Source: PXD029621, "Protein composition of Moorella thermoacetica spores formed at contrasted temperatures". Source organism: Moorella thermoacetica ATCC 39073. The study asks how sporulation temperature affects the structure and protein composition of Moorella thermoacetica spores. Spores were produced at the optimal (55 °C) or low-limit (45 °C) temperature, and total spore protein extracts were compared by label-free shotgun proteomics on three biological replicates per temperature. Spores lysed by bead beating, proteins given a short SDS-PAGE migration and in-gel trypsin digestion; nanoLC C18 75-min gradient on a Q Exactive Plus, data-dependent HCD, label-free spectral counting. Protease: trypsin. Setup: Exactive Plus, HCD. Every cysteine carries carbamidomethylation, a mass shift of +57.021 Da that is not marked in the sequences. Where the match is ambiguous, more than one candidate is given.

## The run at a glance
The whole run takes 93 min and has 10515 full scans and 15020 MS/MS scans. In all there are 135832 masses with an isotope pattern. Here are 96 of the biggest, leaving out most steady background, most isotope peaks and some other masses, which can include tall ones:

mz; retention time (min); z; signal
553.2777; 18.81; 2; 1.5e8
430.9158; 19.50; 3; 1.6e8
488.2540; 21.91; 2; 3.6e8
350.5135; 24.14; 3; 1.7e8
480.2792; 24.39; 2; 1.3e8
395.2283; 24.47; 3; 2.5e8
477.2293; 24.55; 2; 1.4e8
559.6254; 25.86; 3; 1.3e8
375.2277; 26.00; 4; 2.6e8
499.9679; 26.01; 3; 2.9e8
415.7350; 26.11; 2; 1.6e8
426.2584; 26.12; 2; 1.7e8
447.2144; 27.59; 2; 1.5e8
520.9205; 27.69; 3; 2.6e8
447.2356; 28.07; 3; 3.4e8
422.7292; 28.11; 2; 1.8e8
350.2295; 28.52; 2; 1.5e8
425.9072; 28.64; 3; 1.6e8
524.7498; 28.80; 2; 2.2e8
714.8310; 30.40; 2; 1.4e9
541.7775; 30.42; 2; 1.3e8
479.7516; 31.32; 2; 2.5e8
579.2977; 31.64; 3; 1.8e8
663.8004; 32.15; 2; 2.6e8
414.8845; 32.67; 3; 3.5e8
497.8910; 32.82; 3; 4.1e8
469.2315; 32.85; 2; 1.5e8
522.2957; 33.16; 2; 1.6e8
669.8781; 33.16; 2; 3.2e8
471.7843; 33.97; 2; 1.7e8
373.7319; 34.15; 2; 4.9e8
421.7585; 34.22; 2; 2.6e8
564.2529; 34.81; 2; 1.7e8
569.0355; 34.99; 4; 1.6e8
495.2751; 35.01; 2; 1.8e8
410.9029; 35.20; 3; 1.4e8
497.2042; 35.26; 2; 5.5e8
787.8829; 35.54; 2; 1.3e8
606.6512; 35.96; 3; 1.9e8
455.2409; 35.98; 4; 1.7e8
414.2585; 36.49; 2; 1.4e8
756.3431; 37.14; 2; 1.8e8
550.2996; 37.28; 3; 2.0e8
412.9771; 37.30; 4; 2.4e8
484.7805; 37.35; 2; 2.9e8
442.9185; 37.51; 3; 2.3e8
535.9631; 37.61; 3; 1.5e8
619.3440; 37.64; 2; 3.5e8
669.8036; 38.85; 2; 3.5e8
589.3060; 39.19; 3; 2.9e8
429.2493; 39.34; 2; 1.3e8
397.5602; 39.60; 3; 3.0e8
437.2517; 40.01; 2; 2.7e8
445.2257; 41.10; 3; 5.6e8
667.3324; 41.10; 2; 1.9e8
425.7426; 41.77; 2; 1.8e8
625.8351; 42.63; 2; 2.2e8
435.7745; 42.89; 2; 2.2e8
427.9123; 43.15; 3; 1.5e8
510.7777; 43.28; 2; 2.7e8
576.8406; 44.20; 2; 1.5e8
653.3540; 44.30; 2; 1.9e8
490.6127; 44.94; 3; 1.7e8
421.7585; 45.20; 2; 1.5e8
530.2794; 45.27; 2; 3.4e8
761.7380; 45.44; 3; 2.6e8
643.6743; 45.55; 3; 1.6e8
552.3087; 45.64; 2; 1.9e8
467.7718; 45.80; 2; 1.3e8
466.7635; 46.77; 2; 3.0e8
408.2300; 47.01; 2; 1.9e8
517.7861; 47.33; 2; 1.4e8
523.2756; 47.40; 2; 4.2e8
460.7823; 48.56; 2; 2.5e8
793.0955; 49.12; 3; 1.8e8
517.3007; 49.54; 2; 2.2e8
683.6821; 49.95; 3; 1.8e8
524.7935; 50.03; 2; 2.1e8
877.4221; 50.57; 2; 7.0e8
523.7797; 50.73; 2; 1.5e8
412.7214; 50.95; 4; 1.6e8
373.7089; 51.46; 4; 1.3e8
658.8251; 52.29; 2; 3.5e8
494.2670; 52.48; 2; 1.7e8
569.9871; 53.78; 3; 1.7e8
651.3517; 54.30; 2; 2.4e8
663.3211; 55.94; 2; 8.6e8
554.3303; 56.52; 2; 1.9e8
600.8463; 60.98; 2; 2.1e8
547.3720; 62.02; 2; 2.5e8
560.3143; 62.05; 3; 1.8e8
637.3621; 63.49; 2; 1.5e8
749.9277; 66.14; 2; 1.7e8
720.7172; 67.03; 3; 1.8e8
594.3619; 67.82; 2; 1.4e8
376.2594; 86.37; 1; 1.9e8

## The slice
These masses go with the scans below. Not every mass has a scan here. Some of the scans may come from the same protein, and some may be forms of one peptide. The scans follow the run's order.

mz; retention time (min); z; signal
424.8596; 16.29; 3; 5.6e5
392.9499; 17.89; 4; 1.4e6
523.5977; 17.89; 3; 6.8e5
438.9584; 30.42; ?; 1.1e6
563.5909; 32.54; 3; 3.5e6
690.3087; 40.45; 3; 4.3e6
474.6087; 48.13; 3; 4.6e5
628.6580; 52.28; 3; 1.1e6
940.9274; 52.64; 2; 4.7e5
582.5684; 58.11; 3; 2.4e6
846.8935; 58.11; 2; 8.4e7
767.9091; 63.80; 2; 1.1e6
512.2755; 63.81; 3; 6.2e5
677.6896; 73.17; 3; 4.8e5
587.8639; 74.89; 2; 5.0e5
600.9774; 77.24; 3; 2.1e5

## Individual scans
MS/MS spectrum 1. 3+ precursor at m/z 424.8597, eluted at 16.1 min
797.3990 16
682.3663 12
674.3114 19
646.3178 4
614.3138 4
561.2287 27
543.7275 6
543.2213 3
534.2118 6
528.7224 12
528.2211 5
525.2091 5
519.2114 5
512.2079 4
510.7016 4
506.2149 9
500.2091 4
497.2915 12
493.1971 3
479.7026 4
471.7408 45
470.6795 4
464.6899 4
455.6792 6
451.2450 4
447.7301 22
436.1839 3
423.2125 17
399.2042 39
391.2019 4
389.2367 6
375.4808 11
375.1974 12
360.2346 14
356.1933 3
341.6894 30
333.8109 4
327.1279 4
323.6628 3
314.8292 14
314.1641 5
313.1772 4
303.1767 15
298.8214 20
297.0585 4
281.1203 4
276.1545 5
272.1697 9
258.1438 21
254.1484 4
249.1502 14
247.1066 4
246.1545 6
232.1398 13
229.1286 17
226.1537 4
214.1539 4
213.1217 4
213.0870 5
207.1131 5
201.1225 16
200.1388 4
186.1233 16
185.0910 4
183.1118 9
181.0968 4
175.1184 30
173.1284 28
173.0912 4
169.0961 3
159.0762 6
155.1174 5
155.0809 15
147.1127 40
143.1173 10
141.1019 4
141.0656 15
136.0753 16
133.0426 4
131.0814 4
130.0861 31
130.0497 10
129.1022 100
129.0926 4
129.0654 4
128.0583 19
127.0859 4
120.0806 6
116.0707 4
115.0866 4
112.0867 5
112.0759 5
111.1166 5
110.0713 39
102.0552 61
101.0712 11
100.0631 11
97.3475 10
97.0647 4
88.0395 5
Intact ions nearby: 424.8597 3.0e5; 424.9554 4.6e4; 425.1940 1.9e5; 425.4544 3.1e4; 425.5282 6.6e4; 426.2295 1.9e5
Ranked matches: not identified

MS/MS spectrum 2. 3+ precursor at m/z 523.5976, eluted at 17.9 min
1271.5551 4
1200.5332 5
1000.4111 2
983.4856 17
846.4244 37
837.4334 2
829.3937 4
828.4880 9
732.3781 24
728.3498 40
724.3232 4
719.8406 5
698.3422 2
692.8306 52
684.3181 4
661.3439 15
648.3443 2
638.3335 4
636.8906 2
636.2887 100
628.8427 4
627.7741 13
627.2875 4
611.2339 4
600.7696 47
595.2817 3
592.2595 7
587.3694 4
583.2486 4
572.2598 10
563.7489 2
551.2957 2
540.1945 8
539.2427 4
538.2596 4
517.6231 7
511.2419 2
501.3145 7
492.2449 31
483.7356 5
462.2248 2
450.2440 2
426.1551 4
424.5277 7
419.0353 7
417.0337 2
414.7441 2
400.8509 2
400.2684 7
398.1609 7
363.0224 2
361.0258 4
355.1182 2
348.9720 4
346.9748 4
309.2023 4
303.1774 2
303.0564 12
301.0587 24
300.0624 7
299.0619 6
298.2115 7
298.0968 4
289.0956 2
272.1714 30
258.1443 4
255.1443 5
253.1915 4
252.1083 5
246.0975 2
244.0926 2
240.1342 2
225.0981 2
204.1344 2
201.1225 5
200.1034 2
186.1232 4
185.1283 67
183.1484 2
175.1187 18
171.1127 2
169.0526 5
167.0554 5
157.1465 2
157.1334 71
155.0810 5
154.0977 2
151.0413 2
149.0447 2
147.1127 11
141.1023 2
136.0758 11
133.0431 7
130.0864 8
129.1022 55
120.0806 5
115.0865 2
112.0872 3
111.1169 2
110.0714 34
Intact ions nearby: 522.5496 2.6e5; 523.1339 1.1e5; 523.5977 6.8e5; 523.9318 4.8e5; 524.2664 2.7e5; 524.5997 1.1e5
Ranked matches:
- IAIAGCHNACTKPR (near certain)
From: Nitrite and sulphite reductase 4Fe-4S region (Moth_1969, Q2RH22)
Ions assigned:
636.2887,y_11++
157.1334,a_2
185.1283,b_2
692.8306,y_12++
600.7696,y_10++
728.3498,y_13++
846.4244,y_7
110.0714,immonium H
492.2449,y_8++
272.1714,y_2
732.3781,y_6
175.1187,y_1
983.4856,y_8
661.3439,y_5
627.7741,y_11-NH3++
572.2598,y_9++
501.3145,y_4
424.5277,y_11+++
133.0431,immonium C(cam)
400.2684,y_3
592.2595,y_10-NH3++
298.2115,b_3
255.1443,y_2-NH3
483.7356,y_8-NH3++
252.1083,internal HN
1200.5332,y_10
719.8406,y_13-NH3++
426.1551,internal AGCH
829.3937,y_7-NH3
684.3181,y_12-NH3++
627.2875,y_11-H2O++
298.0968,internal CH
112.0872,immonium R-NH3
462.2248,y_12+++
355.1182,internal GCH
563.7489,y_9-NH3++
289.0956,internal AGC

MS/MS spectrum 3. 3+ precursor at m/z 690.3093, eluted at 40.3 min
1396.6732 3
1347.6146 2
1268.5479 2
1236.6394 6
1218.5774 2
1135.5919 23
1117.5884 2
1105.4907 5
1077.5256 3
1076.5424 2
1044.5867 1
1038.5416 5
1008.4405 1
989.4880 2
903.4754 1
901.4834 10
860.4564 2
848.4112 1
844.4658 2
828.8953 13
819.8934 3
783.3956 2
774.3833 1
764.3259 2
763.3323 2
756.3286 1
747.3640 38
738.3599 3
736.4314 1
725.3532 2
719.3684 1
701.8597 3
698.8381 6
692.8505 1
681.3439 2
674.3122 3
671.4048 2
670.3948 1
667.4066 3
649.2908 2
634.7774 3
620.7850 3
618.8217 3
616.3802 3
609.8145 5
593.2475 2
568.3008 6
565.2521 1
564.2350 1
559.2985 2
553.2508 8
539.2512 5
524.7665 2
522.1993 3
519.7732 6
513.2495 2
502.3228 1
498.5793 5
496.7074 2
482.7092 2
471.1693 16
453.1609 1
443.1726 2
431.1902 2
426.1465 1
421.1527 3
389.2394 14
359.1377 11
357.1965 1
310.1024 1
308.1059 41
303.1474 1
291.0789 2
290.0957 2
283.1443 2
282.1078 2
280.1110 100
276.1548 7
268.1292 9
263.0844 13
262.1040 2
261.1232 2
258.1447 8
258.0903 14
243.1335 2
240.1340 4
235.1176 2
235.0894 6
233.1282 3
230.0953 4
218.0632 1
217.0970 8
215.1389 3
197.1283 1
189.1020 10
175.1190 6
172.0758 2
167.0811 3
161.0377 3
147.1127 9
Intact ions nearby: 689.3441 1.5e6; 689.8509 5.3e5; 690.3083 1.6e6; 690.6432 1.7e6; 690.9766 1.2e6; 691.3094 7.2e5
Ranked matches: no reliable match

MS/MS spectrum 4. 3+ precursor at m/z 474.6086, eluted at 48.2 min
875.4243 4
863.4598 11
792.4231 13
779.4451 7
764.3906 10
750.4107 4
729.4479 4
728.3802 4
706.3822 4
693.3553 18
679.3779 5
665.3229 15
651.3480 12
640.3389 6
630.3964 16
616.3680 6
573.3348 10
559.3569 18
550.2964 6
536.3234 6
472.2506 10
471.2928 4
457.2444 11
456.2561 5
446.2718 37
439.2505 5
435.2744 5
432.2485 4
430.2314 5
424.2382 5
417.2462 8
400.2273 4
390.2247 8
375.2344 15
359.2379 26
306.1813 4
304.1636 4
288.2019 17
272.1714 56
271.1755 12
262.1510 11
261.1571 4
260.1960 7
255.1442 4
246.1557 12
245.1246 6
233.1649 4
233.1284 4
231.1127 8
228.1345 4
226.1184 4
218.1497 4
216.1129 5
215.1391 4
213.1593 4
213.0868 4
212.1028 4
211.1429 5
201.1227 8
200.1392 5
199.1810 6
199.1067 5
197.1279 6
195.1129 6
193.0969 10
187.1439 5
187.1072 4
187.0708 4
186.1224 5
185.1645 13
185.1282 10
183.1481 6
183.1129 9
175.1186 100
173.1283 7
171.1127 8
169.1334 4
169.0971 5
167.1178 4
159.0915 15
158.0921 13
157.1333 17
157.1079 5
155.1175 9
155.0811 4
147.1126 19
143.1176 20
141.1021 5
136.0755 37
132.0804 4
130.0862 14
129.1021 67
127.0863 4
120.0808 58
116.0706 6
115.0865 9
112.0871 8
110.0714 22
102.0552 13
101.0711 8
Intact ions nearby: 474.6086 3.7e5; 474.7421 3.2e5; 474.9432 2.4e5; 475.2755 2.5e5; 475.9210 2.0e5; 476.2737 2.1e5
Ranked matches:
- KGVTSYGVALALSR (near certain)
From: L-lactate dehydrogenase (ldh, Q2RHG3)
Ions assigned:
175.1186,y_1
136.0755,immonium Y
446.2718,y_4
559.3569,y_5
693.3553,b_7
630.3964,y_6
375.2344,y_3
158.0921,y_1-NH3
792.4231,b_8
271.1755,y_5-H2O++
262.1510,y_2
863.4598,b_9
112.0871,immonium R-NH3
245.1246,y_2-NH3
169.0971,b_2-NH3
186.1224,b_2
157.1079,y_1-H2O
228.1345,b_5-H2O++

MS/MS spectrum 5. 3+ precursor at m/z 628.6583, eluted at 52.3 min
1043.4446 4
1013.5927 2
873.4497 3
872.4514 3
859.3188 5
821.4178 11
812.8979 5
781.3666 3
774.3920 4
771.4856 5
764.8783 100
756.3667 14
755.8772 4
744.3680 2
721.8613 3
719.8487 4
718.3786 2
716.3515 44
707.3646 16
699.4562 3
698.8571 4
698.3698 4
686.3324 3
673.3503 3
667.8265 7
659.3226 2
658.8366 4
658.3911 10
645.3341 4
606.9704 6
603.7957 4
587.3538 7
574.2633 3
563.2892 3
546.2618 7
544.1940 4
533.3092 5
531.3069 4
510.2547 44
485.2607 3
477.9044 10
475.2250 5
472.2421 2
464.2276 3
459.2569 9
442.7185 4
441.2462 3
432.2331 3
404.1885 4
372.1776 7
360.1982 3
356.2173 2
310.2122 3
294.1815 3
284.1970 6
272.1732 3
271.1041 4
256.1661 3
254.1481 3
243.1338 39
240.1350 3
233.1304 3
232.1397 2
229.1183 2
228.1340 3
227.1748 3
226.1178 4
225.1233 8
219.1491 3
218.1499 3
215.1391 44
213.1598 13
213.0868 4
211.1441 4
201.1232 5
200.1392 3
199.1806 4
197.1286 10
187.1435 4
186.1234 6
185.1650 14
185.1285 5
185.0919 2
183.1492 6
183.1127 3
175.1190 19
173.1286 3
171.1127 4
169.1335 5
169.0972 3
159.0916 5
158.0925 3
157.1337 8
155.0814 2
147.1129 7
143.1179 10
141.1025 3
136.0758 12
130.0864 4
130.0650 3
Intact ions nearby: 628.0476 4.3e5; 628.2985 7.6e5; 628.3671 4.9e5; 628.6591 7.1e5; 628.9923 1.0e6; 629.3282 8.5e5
Ranked matches:
- ELIPPQFREEVAAGGRD (near certain)
From: Nitrite and sulphite reductase 4Fe-4S region (Moth_1969, Q2RH22)
Ions assigned:
764.8783,y_14++
716.3515,y_13++
215.1391,a_2
510.2547,y_14+++
243.1338,b_2
756.3667,y_8-H2O
821.4178,y_15++
143.1179,internal VA-CO
225.1233,b_2-H2O
546.2618,y_6
667.8265,y_12++
183.1492,internal IP-CO
201.1232,internal EV-CO
475.2250,y_5
645.3341,y_7
603.7957,y_11++
404.1885,y_4
755.8772,y_14-H2O++
226.1178,internal PQ
171.1127,internal VA
199.1806,internal LI-CO
211.1441,internal IP
227.1748,internal LI
432.2331,internal QFR
229.1183,internal EV
356.2173,b_3

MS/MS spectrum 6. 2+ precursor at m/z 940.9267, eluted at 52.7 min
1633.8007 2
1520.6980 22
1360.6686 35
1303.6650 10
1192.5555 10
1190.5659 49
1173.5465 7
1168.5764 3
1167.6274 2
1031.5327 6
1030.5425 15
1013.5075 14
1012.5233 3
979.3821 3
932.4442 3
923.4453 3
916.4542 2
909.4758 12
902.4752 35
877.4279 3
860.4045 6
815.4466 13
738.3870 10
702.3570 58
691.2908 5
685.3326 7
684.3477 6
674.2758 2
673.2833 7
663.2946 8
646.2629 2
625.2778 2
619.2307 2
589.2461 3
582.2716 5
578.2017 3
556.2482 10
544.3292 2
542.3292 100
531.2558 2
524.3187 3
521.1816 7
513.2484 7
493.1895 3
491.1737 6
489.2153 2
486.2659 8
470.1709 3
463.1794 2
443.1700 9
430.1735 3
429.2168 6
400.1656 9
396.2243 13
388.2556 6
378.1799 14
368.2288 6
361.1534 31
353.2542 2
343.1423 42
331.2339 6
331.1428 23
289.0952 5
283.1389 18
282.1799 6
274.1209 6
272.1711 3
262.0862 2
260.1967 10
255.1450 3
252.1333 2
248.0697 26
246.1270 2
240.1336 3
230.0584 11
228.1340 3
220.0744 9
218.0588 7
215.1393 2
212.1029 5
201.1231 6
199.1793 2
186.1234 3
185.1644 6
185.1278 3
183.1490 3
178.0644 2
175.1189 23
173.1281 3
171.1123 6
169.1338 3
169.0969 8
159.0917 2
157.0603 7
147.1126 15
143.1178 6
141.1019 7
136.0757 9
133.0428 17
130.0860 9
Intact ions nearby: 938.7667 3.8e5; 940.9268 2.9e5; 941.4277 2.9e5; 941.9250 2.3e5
Ranked matches:
- CSLCGLCQSICPGGAIK (near certain)
From: Nitrite and sulphite reductase 4Fe-4S region (Moth_1969, Q2RH22)
Ions assigned:
542.3292,y_6
702.3570,y_7
1190.5659,y_11
343.1423,b_3-H2O
902.4752,y_9
1360.6686,y_13
361.1534,b_3
248.0697,b_2
331.1428,internal LCG
1520.6980,y_14
283.1389,internal PGGA
133.0428,a_1
1030.5425,y_10
147.1126,y_1
1013.5075,y_10-NH3
815.4466,y_8
396.2243,internal PGGAI
230.0584,b_2-H2O
260.1967,y_2
220.0744,a_2
130.0860,y_1-NH3
663.2946,a_6
685.3326,y_7-NH3
218.0588,internal CG
521.1816,b_4
673.2833,b_6-H2O
1173.5465,y_11-NH3
274.1209,internal LC
491.1737,internal CGLC
143.1178,internal GL-CO
388.2556,y_4
331.2339,y_3
201.1231,internal SL
171.1123,internal GL
289.0952,internal CQ
212.1029,internal PGG
691.2908,b_6
979.3821,b_8
493.1895,a_4
185.1278,internal AI
578.2017,b_5
173.1281,internal SL-CO
1012.5233,y_10-H2O
1633.8007,y_15
489.2153,internal LCQS
246.1270,internal LC-CO

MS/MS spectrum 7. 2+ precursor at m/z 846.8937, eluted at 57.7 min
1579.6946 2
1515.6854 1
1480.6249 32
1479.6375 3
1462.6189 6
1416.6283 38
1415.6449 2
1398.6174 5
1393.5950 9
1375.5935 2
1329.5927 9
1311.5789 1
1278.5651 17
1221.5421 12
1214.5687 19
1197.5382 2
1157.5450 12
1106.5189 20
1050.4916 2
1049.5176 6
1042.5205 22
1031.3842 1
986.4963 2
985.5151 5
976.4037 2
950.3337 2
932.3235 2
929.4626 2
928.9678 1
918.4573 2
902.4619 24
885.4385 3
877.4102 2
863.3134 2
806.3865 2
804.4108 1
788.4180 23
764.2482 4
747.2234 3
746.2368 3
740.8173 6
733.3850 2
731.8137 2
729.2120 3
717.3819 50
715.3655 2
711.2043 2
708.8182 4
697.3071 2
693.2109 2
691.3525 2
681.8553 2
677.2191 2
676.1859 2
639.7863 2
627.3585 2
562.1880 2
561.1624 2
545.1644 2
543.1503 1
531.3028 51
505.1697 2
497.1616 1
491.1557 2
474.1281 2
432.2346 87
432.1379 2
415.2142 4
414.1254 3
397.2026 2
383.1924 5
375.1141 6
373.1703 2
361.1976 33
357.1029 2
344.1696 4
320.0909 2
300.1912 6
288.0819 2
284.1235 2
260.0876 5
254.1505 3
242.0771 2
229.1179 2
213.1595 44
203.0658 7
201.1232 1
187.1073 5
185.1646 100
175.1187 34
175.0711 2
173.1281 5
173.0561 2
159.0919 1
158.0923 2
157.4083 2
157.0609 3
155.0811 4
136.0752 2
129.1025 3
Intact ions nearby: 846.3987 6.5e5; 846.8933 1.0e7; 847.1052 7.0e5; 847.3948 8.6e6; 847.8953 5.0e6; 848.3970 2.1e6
Ranked matches: not identified

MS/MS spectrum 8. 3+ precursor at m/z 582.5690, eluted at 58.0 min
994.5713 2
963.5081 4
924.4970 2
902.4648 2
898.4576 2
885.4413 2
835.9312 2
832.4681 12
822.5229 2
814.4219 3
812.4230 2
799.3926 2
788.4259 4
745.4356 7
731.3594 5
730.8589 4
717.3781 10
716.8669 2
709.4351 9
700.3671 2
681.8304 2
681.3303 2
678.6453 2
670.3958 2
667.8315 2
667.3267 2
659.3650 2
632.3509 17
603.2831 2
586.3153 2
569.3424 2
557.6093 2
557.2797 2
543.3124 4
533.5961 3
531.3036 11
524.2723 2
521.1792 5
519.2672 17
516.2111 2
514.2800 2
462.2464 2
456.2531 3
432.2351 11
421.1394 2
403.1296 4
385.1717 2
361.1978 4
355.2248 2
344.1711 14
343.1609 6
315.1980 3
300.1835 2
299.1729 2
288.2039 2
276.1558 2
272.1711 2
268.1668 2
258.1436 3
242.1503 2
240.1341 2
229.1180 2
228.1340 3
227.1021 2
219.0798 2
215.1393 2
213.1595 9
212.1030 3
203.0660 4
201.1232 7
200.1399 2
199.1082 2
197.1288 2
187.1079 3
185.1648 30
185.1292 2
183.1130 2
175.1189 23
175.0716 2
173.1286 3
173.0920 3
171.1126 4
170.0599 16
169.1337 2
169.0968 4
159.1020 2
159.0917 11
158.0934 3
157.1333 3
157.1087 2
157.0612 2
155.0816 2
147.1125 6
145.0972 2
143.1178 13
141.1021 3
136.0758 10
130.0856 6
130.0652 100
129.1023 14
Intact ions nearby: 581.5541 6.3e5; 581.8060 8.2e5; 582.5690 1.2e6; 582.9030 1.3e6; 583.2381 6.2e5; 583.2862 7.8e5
Ranked matches: unassigned

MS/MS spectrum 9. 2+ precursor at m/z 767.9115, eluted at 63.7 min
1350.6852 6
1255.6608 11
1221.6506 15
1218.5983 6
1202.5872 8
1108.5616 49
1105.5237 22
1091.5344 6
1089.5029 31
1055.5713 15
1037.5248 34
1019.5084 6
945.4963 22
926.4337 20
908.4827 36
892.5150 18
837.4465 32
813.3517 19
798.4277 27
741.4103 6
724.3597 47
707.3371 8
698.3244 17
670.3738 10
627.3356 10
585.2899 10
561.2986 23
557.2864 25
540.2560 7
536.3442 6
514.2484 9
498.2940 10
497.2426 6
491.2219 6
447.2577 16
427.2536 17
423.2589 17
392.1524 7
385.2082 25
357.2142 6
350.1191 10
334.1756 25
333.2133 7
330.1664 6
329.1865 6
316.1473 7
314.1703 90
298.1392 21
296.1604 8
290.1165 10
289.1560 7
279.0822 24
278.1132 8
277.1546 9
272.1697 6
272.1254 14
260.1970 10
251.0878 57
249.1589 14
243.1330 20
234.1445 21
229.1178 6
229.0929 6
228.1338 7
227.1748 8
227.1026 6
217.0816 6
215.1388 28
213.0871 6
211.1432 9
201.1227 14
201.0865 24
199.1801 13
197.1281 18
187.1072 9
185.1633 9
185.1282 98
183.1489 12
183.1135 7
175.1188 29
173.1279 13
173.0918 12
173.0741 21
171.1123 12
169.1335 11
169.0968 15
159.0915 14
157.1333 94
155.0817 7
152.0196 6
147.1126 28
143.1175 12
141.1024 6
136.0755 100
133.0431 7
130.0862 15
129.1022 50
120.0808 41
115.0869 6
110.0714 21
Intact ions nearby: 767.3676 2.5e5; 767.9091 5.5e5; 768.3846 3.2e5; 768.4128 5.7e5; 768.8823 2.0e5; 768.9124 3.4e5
Ranked matches:
- AIEIAEAIYNNVSK (near certain)
From: HEPN (Moth_1576, Q2RI56)
Ions assigned:
136.0755,immonium Y
185.1282,b_2
157.1333,a_2
314.1703,b_3
129.1022,y_1-H2O
1108.5616,y_10
724.3597,y_6
908.4827,y_8
1037.5248,y_9
837.4465,y_7
215.1388,internal IE-CO
147.1126,y_1
385.2082,internal IAEA
201.0865,internal AE
561.2986,y_5
234.1445,y_2
243.1330,internal IE
427.2536,b_4
447.2577,y_4
169.0968,internal VS-H2O
130.0862,y_1-NH3
1221.6506,y_11
272.1254,internal AEA
249.1589,internal IY-CO
173.0918,internal AE-CO
498.2940,b_5
627.3356,b_6
187.1072,internal VS
277.1546,internal IY
296.1604,b_3-H2O
278.1132,internal YN
707.3371,y_6-NH3
333.2133,y_3
1350.6852,y_12
491.2219,internal YNNV
1019.5084,y_9-H2O
229.0929,internal NN
1091.5344,y_10-NH3

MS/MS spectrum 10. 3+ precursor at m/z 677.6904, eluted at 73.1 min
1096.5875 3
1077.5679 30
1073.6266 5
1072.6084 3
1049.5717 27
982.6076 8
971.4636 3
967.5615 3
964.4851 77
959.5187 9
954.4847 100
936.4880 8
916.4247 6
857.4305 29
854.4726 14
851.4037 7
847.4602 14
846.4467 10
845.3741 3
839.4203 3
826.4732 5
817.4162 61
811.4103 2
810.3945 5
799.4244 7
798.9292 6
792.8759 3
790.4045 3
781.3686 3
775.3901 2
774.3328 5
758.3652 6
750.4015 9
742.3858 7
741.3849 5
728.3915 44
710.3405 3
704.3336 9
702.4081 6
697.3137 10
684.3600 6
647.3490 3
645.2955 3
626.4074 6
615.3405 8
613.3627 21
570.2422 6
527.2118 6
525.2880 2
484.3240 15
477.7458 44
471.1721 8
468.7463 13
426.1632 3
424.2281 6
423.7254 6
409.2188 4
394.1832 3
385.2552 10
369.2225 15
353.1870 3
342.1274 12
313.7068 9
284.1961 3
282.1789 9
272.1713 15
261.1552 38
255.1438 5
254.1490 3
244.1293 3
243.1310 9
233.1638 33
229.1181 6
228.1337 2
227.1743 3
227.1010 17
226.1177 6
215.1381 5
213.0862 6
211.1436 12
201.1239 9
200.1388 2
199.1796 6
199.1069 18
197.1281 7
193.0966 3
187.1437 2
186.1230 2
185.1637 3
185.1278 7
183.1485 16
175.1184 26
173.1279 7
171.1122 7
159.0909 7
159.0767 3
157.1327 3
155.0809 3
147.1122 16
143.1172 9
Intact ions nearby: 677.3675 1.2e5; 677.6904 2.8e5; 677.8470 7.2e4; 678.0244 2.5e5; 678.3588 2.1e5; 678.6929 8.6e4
Ranked matches:
- LGDRLFDFIPEDEVIPR (near certain)
From: Nitrite and sulphite reductase 4Fe-4S region (Moth_1969, Q2RH22)
Ions assigned:
954.4847,y_8
964.4851,b_8
817.4162,b_7
728.3915,y_6
477.7458,y_8++
1077.5679,b_9
857.4305,y_7
1049.5717,a_9
175.1184,y_1
613.3627,y_5
199.1069,internal PE-CO
227.1010,internal PE
183.1485,internal IP-CO
272.1713,y_2
484.3240,y_4
468.7463,y_8-H2O++
211.1436,internal IP
342.1274,internal PED
385.2552,y_3
143.1172,a_2
201.1239,internal EV-CO
936.4880,a_8
471.1721,internal PEDE
171.1122,b_2
424.2281,b_4-H2O
229.1181,internal EV
570.2422,internal PEDEV
255.1438,y_2-NH3
839.4203,y_7-H2O
525.2880,y_9-H2O++

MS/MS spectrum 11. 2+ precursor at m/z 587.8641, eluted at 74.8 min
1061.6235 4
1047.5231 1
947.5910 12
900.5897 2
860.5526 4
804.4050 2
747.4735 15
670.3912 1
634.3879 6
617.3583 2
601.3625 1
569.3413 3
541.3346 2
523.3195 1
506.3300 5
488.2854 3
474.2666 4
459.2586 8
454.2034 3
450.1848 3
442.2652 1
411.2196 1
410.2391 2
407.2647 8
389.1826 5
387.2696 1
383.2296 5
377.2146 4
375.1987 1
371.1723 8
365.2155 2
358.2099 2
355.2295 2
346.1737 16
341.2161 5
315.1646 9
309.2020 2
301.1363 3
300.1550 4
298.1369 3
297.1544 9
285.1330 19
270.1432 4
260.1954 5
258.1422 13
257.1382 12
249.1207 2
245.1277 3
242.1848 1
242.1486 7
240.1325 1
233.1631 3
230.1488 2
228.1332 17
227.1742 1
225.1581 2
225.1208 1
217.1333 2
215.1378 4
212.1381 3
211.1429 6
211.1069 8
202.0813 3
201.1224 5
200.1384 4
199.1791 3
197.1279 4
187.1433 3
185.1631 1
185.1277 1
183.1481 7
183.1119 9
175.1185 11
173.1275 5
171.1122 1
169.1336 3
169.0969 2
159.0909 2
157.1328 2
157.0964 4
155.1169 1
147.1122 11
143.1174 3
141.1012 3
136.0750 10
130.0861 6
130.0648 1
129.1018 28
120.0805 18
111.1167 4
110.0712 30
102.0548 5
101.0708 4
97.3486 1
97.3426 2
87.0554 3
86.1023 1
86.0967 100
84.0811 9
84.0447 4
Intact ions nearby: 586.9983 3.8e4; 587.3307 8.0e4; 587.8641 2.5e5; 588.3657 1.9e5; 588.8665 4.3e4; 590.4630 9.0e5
Ranked matches:
- INSILQVFIK (near certain)
From: Nitrite and sulphite reductase 4Fe-4S region (Moth_1969, Q2RH22)
Ions assigned:
86.0967,immonium L/I
129.1018,y_1-H2O
120.0805,immonium F
228.1332,b_2
747.4735,y_6
947.5910,y_8
147.1122,y_1
297.1544,b_3-H2O
84.0811,immonium K-NH3
183.1119,internal SI-H2O
315.1646,b_3
407.2647,y_3
211.1069,b_2-NH3
242.1486,internal LQ
634.3879,y_5
130.0861,y_1-NH3
506.3300,y_4
260.1954,y_2
173.1275,internal SI-CO
341.2161,internal LQV
201.1224,internal SI
860.5526,y_7
101.0708,immonium Q
84.0447,immonium Q-NH3
1061.6235,y_9
200.1384,a_2
488.2854,internal LQVF
202.0813,internal NS
298.1369,b_3-NH3
87.0554,immonium N
199.1791,internal IL-CO
617.3583,y_5-NH3
541.3346,b_5
410.2391,b_4-H2O
355.2295,internal ILQ
375.1987,internal QVF
242.1848,y_2-H2O
442.2652,internal SILQ
523.3195,b_5-H2O
227.1742,internal IL
411.2196,b_4-NH3

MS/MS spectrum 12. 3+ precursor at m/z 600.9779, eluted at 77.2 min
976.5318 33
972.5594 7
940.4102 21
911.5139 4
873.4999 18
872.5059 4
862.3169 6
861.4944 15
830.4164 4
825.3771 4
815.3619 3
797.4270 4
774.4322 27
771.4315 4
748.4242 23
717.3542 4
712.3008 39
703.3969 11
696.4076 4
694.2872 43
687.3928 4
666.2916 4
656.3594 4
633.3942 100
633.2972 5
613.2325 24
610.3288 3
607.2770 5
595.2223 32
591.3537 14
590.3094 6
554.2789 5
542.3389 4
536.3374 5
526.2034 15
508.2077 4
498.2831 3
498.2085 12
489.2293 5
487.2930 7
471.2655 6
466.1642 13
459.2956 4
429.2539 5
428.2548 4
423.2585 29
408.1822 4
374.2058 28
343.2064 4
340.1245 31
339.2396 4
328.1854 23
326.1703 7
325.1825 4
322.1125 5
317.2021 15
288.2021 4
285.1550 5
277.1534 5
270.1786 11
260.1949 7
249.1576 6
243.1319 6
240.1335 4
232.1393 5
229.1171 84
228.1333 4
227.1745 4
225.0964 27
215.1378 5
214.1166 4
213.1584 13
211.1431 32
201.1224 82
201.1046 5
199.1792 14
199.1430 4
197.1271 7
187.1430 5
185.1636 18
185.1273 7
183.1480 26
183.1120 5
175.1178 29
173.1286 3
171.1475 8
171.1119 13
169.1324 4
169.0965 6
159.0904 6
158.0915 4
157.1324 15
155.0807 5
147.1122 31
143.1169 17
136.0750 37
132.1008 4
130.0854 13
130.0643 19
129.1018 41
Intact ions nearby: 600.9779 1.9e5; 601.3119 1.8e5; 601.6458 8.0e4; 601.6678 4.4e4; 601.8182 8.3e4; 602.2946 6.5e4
Ranked matches:
- SHDWSVLDLDPLYLK (near certain)
From: Uncharacterized protein (Moth_2234, Q2RGB8)
Ions assigned:
633.3942,y_5
229.1171,internal LD
201.1224,internal LD-CO
694.2872,b_6-H2O
129.1018,y_1-H2O
712.3008,b_6
136.0750,immonium Y
976.5318,y_8
211.1431,internal PL
595.2223,b_5-H2O
147.1122,y_1
340.1245,b_3
423.2585,y_3
374.2058,internal PLY
225.0964,b_2
183.1480,internal PL-CO
613.2325,b_5
748.4242,y_6
328.1854,internal VLD
940.4102,b_8
185.1636,internal VL-CO
526.2034,b_4
317.2021,y_5++
861.4944,y_7
130.0854,y_1-NH3
213.1584,internal VL
498.2085,a_4
326.1703,internal LDP
260.1949,y_2
487.2930,internal PLYL
249.1576,internal LY-CO
159.0904,immonium W
322.1125,b_3-H2O
489.2293,internal DPLY
536.3374,y_4
633.2972,b_11++
277.1534,internal LY
825.3771,b_7

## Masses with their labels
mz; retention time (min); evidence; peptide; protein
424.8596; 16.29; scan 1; unlabelled; -
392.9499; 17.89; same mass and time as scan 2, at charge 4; IAIAGCHNACTKPR; Nitrite and sulphite reductase 4Fe-4S region (Q2RH22)
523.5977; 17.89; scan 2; IAIAGCHNACTKPR; Nitrite and sulphite reductase 4Fe-4S region (Q2RH22)
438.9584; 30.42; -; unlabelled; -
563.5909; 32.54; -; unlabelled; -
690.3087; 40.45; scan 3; unlabelled; -
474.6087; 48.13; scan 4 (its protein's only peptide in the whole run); KGVTSYGVALALSR; ldh (rests on one peptide)
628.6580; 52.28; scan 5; ELIPPQFREEVAAGGRD; Nitrite and sulphite reductase 4Fe-4S region (Q2RH22)
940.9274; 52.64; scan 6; CSLCGLCQSICPGGAIK; Nitrite and sulphite reductase 4Fe-4S region (Q2RH22)
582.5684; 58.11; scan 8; unlabelled; -
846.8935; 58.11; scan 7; unlabelled; -
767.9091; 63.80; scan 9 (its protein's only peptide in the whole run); AIEIAEAIYNNVSK; HEPN (Q2RI56) (rests on one peptide)
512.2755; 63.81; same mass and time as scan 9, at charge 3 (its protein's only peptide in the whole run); AIEIAEAIYNNVSK; HEPN (Q2RI56) (rests on one peptide)
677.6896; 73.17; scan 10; LGDRLFDFIPEDEVIPR; Nitrite and sulphite reductase 4Fe-4S region (Q2RH22)
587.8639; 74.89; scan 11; INSILQVFIK; Nitrite and sulphite reductase 4Fe-4S region (Q2RH22)
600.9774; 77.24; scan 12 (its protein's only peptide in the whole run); SHDWSVLDLDPLYLK; Uncharacterized protein (Q2RGB8) (rests on one peptide)

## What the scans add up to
- Scans 2, 5, 6, 10 and 11: 5 peptides of Nitrite and sulphite reductase 4Fe-4S region (Moth_1969, Q2RH22). These scans cover residues 138-151, 170-186, 235-261 and 283-299 of its 299 residues.